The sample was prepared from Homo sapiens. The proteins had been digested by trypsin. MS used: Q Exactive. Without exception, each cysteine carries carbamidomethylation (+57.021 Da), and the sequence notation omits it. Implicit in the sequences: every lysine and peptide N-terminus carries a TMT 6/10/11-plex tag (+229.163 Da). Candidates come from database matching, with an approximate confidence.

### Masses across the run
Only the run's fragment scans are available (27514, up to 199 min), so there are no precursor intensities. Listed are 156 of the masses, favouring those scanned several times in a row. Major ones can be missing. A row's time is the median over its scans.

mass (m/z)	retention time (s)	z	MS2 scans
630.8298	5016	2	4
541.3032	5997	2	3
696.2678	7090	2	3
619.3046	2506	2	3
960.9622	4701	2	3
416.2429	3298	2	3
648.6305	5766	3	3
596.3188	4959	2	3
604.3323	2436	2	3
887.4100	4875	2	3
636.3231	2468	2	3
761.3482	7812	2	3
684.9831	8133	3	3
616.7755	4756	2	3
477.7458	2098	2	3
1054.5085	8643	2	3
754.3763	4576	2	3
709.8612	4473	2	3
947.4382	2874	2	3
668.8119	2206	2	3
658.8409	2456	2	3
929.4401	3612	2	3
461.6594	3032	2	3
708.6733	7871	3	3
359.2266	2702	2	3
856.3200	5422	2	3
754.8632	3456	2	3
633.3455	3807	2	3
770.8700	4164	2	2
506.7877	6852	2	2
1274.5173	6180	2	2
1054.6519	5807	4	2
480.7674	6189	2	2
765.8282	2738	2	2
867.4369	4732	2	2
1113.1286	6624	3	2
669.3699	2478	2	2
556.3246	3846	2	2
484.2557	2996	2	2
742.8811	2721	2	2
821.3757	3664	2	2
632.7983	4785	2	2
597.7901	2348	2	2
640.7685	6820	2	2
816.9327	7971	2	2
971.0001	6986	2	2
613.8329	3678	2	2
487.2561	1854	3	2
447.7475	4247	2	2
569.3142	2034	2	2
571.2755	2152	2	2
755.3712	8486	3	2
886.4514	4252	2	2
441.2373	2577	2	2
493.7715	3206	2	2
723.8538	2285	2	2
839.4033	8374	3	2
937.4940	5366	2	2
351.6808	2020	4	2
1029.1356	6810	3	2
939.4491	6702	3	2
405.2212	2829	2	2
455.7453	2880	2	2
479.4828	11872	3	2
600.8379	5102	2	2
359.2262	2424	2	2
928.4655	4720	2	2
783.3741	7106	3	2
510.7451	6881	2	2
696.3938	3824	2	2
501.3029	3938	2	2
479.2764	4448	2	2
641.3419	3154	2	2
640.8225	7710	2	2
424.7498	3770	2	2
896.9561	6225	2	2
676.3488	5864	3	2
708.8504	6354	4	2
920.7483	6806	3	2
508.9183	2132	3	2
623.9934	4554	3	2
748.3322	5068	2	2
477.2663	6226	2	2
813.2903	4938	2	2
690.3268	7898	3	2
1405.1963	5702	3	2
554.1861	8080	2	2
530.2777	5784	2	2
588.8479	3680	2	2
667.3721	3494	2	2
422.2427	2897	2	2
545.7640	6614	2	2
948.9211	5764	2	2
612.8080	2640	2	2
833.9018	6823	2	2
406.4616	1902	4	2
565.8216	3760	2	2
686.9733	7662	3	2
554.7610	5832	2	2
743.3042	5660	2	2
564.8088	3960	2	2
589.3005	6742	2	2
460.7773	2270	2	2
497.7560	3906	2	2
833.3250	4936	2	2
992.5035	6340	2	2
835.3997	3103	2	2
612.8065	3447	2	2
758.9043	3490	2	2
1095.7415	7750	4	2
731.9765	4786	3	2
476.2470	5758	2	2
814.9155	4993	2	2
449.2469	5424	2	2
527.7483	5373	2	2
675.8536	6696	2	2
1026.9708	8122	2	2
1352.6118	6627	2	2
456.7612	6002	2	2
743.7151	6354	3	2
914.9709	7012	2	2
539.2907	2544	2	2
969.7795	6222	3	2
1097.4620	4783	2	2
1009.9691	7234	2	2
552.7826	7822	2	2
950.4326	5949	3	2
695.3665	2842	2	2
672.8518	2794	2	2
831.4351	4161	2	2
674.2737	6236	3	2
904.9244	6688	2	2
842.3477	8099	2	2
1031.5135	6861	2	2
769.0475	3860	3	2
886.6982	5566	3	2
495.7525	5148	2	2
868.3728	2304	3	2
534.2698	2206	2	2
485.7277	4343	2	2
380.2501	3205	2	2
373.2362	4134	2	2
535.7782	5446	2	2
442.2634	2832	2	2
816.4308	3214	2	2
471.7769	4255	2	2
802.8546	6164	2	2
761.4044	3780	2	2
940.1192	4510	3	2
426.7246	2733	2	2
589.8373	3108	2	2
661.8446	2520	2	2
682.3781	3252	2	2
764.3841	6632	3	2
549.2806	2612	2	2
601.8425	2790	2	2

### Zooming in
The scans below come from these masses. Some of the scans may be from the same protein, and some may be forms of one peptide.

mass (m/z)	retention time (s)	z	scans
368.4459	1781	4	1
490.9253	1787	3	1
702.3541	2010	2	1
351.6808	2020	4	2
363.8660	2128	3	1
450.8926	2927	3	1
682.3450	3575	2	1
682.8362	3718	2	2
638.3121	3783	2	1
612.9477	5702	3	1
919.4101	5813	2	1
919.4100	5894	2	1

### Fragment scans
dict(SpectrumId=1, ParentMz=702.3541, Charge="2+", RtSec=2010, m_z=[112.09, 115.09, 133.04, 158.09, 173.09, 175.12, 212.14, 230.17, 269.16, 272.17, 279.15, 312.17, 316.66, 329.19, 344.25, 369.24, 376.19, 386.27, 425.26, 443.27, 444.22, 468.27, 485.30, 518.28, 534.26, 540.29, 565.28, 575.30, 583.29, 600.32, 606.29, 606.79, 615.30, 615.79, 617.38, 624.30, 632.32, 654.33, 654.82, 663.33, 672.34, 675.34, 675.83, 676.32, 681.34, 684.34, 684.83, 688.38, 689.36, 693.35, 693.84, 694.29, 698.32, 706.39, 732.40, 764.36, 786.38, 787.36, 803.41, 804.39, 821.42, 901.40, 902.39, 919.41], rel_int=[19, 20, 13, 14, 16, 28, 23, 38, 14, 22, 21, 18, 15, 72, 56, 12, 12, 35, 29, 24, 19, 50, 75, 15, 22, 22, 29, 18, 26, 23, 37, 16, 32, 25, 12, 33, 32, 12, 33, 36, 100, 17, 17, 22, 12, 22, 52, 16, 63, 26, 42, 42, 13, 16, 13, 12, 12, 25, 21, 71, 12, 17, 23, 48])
What each peak is: y1 175.12; y2 272.17; y3 329.19; y4 485.30; y5 600.32; b1 386.27; b4 689.36; b5 804.39; b6 919.41; b9 2+ 615.30; y1-NH3 158.09; y3-NH3 312.17; y4-NH3 468.27; y5-NH3 583.29; y6-NH3 698.32; b4-NH3 672.34; b5-H2O 786.38; b5-NH3 787.36; b6-H2O 901.40; b6-NH3 902.39; b9-H2O 2+ 606.29; b9-NH3 2+ 606.79; p-H2O 2+ 693.35; p-NH3 2+ 693.84; Imm-R-NH3 112.09; whole tag 230.17
First choice: RGMDDDRGPR [99%]
Source protein: Eukaryotic translation initiation factor 3 subunit A (EIF3A, Q14152)

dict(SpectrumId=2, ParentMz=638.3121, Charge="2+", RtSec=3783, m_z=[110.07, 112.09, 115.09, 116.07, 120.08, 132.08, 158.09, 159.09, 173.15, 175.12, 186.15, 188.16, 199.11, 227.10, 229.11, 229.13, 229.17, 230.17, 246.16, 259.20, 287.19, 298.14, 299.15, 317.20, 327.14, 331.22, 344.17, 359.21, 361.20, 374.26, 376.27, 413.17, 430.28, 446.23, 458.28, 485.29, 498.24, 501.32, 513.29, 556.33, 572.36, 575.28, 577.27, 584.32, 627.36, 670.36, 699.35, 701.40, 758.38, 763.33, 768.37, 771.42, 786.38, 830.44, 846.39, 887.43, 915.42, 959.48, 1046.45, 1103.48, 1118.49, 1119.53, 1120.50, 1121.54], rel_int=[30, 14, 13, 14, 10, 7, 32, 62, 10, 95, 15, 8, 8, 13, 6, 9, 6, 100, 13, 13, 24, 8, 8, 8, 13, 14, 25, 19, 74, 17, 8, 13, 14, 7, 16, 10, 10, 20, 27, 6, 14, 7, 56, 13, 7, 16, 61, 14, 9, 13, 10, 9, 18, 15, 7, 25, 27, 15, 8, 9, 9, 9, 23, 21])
What each peak is: y1 175.12; y2 361.20; y4 577.27; y6 763.33; b1 287.19; b3 513.29; b4 584.32; b5 699.35; b6 786.38; b7 915.42; y1-NH3 158.09; y2-NH3 344.17; b6-H2O 768.37; a1 259.20; a3 485.29; a4 556.33; a6 758.38; a7 887.43; PE-CO internal 199.11; PE internal 227.10; PEA internal 298.14; PEAD internal 413.17; Imm-R-NH3 112.09; Imm-W 159.09; whole tag 230.17
First choice: GPEADSEWR [99%]
Source protein: Eukaryotic translation initiation factor 3 subunit A (EIF3A, Q14152)

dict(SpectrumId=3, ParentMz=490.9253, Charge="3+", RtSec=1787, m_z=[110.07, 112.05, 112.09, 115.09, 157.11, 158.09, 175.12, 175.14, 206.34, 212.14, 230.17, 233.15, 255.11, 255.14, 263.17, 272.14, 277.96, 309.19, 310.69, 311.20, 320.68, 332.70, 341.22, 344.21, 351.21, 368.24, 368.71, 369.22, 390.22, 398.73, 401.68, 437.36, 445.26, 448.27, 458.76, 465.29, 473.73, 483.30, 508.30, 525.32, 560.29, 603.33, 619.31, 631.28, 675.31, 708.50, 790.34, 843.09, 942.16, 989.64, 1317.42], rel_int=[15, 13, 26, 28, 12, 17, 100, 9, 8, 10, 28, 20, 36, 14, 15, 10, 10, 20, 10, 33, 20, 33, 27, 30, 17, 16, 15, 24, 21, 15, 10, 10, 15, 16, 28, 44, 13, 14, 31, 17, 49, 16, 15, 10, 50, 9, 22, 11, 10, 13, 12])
What each peak is: y1 175.12; y4 525.32; y4 2+ 263.17; y5 2+ 341.22; y6 2+ 398.73; b1 344.21; b2 445.26; b3 560.29; b4 675.31; b5 790.34; b6 2+ 473.73; y1-H2O 157.11; y1-NH3 158.09; y4-NH3 508.30; y5-NH3 2+ 332.70; y6-NH3 2+ 390.22; DR internal 272.14; RPP internal 351.21; Imm-R-NH3 112.09; whole tag 230.17
First choice: NTDDDRPPRR [99%]
Source protein: Eukaryotic translation initiation factor 3 subunit A (EIF3A, Q14152)

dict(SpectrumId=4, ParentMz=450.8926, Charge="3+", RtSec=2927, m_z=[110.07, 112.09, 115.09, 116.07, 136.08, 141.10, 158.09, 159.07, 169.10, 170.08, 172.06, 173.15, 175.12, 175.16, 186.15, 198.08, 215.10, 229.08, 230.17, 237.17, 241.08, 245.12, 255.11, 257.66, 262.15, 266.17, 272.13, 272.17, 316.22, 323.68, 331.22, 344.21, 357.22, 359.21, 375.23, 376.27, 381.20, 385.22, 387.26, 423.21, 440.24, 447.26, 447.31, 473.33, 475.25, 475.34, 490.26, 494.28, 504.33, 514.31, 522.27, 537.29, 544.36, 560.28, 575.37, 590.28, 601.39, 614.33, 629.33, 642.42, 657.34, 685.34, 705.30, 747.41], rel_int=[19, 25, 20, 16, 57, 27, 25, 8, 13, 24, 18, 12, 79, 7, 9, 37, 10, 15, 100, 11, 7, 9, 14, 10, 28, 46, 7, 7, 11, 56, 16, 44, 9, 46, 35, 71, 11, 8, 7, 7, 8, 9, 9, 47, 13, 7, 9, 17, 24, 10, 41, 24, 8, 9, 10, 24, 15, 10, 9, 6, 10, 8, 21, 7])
What each peak is: y1 175.12; y2 262.15; y3 375.23; y4 2+ 266.17; y5 2+ 323.68; y6 2+ 381.20; b1 344.21; b2 475.25; b3 590.28; b4 705.30; y1-NH3 158.09; y2-NH3 245.12; y3-H2O 357.22; y4-NH3 514.31; y4-NH3 2+ 257.66; y5-NH3 629.33; a1 316.22; a2 447.26; DRL internal 385.22; Imm-R-NH3 112.09; whole tag 230.17
First choice: NMDDDRLSR [99%]
Source protein: Eukaryotic translation initiation factor 3 subunit A (EIF3A, Q14152)

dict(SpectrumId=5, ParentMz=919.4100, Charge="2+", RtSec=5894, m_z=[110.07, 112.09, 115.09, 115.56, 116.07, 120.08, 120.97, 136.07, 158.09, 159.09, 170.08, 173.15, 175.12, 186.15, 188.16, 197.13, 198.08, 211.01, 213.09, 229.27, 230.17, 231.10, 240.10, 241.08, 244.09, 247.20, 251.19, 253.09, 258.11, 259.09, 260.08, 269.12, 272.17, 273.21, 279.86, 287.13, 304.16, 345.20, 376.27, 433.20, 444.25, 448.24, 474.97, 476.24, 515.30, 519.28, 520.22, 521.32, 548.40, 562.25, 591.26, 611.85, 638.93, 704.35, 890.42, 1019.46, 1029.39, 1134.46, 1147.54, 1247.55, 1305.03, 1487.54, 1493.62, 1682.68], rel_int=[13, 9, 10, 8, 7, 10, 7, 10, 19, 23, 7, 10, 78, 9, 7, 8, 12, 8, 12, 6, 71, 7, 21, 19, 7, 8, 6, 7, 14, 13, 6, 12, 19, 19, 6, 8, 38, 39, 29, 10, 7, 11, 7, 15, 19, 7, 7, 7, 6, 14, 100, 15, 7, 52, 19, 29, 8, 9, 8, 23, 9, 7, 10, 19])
What each peak is: y1 175.12; y2 304.16; y3 433.20; y4 562.25; y8 1134.46; y9 1247.55; y11 1493.62; b1 345.20; b2 476.24; b3 591.26; b4 704.35; b5 890.42; b6 1019.46; y1-NH3 158.09; y2-NH3 287.13; a2 448.24; Q[+0.9840]E-CO internal 231.10; EQ-H2O internal 240.10; Q[+0.9840]E-H2O internal 241.08; EQ internal 258.11; Q[+0.9840]E internal 259.09; Imm-R-NH3 112.09; Imm-W 159.09; whole tag 230.17
First choice: DMDLWEQQ[+0.9840]EEER [90%]; or DMDLWEQ[+0.9840]QEEER [10%]
The doubt is over which residue is modified.
Source protein: Eukaryotic translation initiation factor 3 subunit A (EIF3A, Q14152)

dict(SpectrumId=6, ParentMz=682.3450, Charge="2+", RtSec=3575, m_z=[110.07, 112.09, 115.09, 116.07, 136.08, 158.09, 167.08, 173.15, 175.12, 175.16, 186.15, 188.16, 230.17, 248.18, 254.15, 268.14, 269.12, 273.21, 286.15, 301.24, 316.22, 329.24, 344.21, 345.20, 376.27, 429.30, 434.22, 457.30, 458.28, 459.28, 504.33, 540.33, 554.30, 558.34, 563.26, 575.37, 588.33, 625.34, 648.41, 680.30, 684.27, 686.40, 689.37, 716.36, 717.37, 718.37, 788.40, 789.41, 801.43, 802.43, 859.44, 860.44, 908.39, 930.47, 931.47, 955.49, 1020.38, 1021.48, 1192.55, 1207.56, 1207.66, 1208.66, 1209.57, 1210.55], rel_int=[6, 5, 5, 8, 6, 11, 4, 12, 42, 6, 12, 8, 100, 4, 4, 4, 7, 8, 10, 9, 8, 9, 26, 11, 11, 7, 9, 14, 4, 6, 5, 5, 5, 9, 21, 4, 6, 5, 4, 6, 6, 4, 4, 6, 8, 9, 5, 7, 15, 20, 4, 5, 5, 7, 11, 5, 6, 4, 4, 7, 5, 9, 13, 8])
What each peak is: y1 175.12; y3 434.22; y4 563.26; b1 344.21; b2 457.30; b3 558.34; b4 686.40; b5 801.43; b6 930.47; y1-NH3 158.09; y2-NH3 286.15; b3-H2O 540.33; a1 316.22; a2 429.30; Imm-R-NH3 112.09; whole tag 230.17
First choice: NLTQDEMQR [99%]
Source protein: Eukaryotic translation initiation factor 3 subunit A (EIF3A, Q14152)

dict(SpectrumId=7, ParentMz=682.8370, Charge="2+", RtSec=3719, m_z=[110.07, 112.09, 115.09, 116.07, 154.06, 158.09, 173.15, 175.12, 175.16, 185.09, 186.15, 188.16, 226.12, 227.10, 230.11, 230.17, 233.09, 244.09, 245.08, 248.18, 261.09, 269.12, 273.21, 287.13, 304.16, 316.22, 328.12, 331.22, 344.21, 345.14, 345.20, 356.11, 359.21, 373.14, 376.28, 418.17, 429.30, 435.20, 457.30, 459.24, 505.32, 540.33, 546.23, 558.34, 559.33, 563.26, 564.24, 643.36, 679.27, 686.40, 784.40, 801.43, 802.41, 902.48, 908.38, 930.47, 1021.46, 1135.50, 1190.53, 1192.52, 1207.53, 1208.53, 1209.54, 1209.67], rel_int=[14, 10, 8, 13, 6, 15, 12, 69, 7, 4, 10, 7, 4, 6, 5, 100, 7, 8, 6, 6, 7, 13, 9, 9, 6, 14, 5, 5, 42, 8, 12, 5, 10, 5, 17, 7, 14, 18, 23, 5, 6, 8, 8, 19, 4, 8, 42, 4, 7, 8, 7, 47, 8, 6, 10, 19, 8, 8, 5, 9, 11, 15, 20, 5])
Relative to scan 6, the neutral mass is about 0.98 Da heavier. Recurring here: scan 6's b1, b2, b3, b4, b5, b6 and y1. Moved by the same mass: scan 6's y3 to 435.20, y4 to 564.24.
What each peak is: y1 175.12; y2 304.16; y3 435.20; y4 564.24; y5 679.27; y7 908.38; y8 1021.46; b1 344.21; b2 457.30; b3 558.34; b4 686.40; b5 801.43; b6 930.47; y1-NH3 158.09; y2-NH3 287.13; y3-NH3 418.17; y4-H2O 546.23; b3-H2O 540.33; b5-NH3 784.40; a1 316.22; a2 429.30; a6 902.48; TQ internal 230.11; EM-CO internal 233.09; QD internal 244.09; DE internal 245.08; EM internal 261.09; TQD internal 345.14; QDE internal 373.14; Imm-R-NH3 112.09; whole tag 230.17
First choice: NLTQDEMQ[+0.9840]R [99%]
Source protein: Eukaryotic translation initiation factor 3 subunit A (EIF3A, Q14152)

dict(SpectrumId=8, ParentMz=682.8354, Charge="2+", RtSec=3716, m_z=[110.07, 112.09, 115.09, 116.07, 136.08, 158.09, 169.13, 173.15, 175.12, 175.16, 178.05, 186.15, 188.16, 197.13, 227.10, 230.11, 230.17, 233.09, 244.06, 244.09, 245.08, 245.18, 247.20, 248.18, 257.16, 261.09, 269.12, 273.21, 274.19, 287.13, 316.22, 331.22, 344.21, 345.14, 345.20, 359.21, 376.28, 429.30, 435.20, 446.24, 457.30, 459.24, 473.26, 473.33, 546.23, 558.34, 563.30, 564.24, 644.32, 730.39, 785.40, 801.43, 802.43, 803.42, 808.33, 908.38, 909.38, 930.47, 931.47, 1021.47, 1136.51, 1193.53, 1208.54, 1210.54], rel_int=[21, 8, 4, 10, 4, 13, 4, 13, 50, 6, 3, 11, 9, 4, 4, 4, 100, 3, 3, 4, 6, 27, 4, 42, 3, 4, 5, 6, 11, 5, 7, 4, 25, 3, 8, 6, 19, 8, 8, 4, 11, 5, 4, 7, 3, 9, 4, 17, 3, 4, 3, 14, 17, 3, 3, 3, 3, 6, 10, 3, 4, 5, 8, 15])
The same precursor as scan 7 and at about the same time. The peaks in common include that scan's b2, b3, b5, b6, y1, y3, y4 and y7.
What each peak is: y1 175.12; y3 435.20; y4 564.24; y7 908.38; b1 344.21; b2 457.30; b3 558.34; b5 801.43; b6 930.47; y1-NH3 158.09; y2-NH3 287.13; y4-H2O 546.23; a1 316.22; a2 429.30; TQD internal 345.14; Imm-R-NH3 112.09; whole tag 230.17; y7 M+1 909.38
First choice: NLTQDEMQ[+0.9840]R [99%]
Source protein: Eukaryotic translation initiation factor 3 subunit A (EIF3A, Q14152)

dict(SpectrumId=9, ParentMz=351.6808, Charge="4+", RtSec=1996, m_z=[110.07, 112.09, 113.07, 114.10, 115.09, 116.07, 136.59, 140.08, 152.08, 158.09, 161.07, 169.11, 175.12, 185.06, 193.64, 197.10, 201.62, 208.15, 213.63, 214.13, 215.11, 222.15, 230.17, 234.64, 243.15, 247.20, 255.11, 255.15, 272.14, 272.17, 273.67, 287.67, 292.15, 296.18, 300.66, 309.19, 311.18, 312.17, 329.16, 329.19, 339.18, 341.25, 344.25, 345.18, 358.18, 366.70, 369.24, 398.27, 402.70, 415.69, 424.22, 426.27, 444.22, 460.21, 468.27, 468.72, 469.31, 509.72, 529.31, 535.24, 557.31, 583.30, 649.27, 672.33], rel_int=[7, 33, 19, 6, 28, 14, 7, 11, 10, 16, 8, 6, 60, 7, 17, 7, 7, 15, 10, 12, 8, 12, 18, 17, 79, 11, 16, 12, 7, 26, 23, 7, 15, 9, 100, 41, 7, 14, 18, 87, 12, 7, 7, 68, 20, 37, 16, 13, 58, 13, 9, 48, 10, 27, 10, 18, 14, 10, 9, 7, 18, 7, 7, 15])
Same neutral mass as scan 1, at another charge and at about the same time. The peaks in common include that scan's y1, y2 and y3.
What each peak is: y1 175.12; y2 272.17; y2 2+ 136.59; y3 329.19; y4 2+ 243.15; y5 2+ 300.66; y6 2+ 358.18; y7 2+ 415.69; y9 2+ 509.72; b1 2+ 193.64; b2 2+ 222.15; b3 2+ 287.67; b4 2+ 345.18; b5 2+ 402.70; b6 2+ 460.21; y1-NH3 158.09; y2-NH3 255.15; y3-H2O 311.18; y3-NH3 312.17; y4-NH3 468.27; y4-NH3 2+ 234.64; y5-NH3 583.30; y5-NH3 2+ 292.15; b2-NH3 426.27; b3-NH3 557.31; b4-NH3 672.33; RG internal 214.13; DR internal 272.14; DRG internal 329.16; Imm-R-NH3 112.09; whole tag 230.17
First choice: RGMDDDRGPR [99%]
Source protein: Eukaryotic translation initiation factor 3 subunit A (EIF3A, Q14152)

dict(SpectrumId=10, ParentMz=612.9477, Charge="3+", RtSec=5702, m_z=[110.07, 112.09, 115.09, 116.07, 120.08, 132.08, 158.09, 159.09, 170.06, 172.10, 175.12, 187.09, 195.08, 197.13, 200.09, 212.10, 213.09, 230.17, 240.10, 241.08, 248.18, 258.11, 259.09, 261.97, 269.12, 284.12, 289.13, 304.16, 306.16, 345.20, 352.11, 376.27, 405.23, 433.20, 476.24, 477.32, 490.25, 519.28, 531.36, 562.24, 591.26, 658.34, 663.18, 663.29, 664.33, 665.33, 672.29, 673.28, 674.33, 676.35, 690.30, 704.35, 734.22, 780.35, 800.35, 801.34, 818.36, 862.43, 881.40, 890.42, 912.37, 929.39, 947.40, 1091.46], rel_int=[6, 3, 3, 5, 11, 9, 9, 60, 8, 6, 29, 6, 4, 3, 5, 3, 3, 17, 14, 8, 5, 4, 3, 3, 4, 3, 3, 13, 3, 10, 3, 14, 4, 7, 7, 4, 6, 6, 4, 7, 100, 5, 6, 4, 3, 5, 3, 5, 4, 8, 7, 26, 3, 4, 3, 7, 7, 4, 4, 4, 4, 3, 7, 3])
Against scan 5, this peptide measures about 0.98 Da lighter. Recurring here: scan 5's b2, b3, b4, b5, y1, y2, y3 and y4.
What each peak is: y1 175.12; y2 304.16; y3 433.20; y4 562.24; y5 690.30; y6 818.36; y7 947.40; b1 345.20; b2 476.24; b3 591.26; b4 704.35; b5 890.42; y1-NH3 158.09; y5-H2O 672.29; y5-NH3 673.28; y6-H2O 800.35; y6-NH3 801.34; y7-H2O 929.39; a4 676.35; a5 862.43; EQ-H2O internal 240.10; EE-H2O internal 241.08; EQ internal 258.11; EE internal 259.09; Imm-R-NH3 112.09; Imm-W 159.09; whole tag 230.17
First choice: DMDLWEQQEEER [99%]
Source protein: Eukaryotic translation initiation factor 3 subunit A (EIF3A, Q14152)

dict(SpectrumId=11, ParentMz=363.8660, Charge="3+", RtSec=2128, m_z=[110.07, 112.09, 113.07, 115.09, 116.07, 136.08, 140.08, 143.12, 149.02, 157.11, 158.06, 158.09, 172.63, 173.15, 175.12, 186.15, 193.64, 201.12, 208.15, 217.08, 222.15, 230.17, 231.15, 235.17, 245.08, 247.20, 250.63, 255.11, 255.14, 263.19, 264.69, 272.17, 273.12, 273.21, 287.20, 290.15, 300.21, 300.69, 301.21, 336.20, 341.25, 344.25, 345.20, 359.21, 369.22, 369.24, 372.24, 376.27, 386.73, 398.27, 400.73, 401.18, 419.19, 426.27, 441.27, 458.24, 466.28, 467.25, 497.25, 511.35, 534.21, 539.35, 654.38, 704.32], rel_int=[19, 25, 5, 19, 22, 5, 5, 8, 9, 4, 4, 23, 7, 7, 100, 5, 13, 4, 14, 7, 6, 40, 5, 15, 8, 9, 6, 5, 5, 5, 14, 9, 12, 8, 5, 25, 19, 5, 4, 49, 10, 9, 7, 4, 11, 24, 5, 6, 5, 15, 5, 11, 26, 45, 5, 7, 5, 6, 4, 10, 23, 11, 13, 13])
What each peak is: y1 175.12; y2 290.15; y3 419.19; y4 534.21; y6 704.32; b1 2+ 193.64; b2 2+ 222.15; b4 2+ 336.20; b5 2+ 400.73; b6 2+ 458.24; y1-H2O 157.11; y1-NH3 158.09; y2-NH3 273.12; y3-H2O 401.18; b2-NH3 426.27; b3-NH3 539.35; b4-NH3 654.38; DE-CO internal 217.08; DE internal 245.08; Imm-R-NH3 112.09; whole tag 230.17
First choice: RGLDEDR [99%]
Source protein: Eukaryotic translation initiation factor 3 subunit A (EIF3A, Q14152)

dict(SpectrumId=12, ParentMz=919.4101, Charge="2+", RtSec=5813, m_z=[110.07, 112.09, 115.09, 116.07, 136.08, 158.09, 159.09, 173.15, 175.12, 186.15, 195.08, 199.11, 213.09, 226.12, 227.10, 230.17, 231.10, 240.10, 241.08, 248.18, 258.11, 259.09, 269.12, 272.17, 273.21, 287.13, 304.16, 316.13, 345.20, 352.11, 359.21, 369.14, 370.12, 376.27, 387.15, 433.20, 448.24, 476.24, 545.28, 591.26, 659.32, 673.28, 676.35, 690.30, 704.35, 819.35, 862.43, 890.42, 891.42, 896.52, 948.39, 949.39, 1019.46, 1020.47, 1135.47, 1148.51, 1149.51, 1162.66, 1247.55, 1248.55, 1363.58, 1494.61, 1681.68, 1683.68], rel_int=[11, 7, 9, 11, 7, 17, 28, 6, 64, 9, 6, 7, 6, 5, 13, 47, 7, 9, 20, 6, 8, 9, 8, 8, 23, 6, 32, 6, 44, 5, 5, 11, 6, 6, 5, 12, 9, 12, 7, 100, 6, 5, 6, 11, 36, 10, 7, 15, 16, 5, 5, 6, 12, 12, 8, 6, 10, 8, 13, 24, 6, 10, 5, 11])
Same precursor as scan 5. A modification may sit on another residue here, which would move the fragments between the two sites. The peaks in common include scan 5's b3, b4, b5, b6, y1, y2, y3 and y9.
What each peak is: y1 175.12; y2 304.16; y3 433.20; y5 690.30; y6 819.35; y7 948.39; y9 1247.55; b1 345.20; b2 476.24; b3 591.26; b4 704.35; b5 890.42; b6 1019.46; b7 1148.51; y1-NH3 158.09; y2-NH3 287.13; y5-NH3 673.28; a2 448.24; a4 676.35; a5 862.43; EQ[+0.9840]-CO internal 231.10; EQ[+0.9840]-H2O internal 241.08; Q[+0.9840]Q internal 258.11; EQ[+0.9840] internal 259.09; WE internal 316.13; EQ[+0.9840]Q-H2O internal 369.14; EQ[+0.9840]Q internal 387.15; Imm-R-NH3 112.09; Imm-W 159.09; whole tag 230.17; b5 M+1 891.42; b6 M+1 1020.47
First choice: DMDLWEQ[+0.9840]QEEER [99%]
Source protein: Eukaryotic translation initiation factor 3 subunit A (EIF3A, Q14152)

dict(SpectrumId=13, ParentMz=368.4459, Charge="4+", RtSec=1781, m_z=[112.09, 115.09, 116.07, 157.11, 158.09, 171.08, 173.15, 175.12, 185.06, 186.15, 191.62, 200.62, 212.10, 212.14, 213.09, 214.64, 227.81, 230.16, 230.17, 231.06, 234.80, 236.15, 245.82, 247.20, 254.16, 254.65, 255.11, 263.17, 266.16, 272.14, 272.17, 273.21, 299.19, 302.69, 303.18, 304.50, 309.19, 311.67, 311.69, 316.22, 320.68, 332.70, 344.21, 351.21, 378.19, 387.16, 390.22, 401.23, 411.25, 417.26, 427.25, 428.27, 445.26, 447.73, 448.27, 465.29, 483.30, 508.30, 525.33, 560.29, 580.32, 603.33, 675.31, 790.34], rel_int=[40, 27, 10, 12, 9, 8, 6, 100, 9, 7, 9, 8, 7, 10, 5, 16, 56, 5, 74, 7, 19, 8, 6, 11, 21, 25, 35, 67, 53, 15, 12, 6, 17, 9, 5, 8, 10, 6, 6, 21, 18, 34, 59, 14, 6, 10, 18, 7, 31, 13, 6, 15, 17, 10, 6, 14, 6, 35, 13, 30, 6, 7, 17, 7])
The same neutral mass as scan 3, at another charge and at about the same time. Shared peaks include scan 3's b1, b2, b3, b4, b5, y1, y4 and y4 2+.
What each peak is: y1 175.12; y3 428.27; y3 2+ 214.64; y4 525.33; y4 2+ 263.17; y5 3+ 227.81; y6 3+ 266.16; y7 3+ 304.50; b1 344.21; b2 445.26; b3 560.29; b4 675.31; b5 790.34; y1-H2O 157.11; y1-NH3 158.09; y3-NH3 411.25; y4-NH3 508.30; y4-NH3 2+ 254.65; y5-NH3 2+ 332.70; y6-NH3 2+ 390.22; y7-NH3 2+ 447.73; b2-H2O 427.25; a1 316.22; a2 417.26; DD internal 231.06; RP internal 254.16; DR internal 272.14; RPP internal 351.21; DDR internal 387.16; Imm-R-NH3 112.09; whole tag 230.17
First choice: NTDDDRPPRR [99%]
Source protein: Eukaryotic translation initiation factor 3 subunit A (EIF3A, Q14152)

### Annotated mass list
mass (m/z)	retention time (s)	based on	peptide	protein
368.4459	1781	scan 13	NTDDDRPPRR	EIF3A
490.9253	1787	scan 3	NTDDDRPPRR	EIF3A
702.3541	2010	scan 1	RGMDDDRGPR	EIF3A
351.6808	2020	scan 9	RGMDDDRGPR	EIF3A
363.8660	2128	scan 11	RGLDEDR	EIF3A
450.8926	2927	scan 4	NMDDDRLSR	EIF3A
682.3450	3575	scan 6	NLTQDEMQR	EIF3A
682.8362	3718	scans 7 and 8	NLTQDEMQ[+0.9840]R	EIF3A
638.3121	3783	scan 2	GPEADSEWR	EIF3A
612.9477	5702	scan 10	DMDLWEQQEEER	EIF3A
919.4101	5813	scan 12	DMDLWEQ[+0.9840]QEEER	EIF3A
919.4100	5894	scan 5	DMDLWEQQ[+0.9840]EEER (site uncertain)	EIF3A

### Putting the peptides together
- Scans 1, 2, 3, 4, 5, 6, 7, 8, 9, 10, 11, 12 and 13: 7 peptides of Eukaryotic translation initiation factor 3 subunit A (EIF3A, Q14152). These scans cover residues 309-317, 721-732, 902-910, 960-969, 991-1000, 1020-1026 and 1142-1150 of its 1382 residues.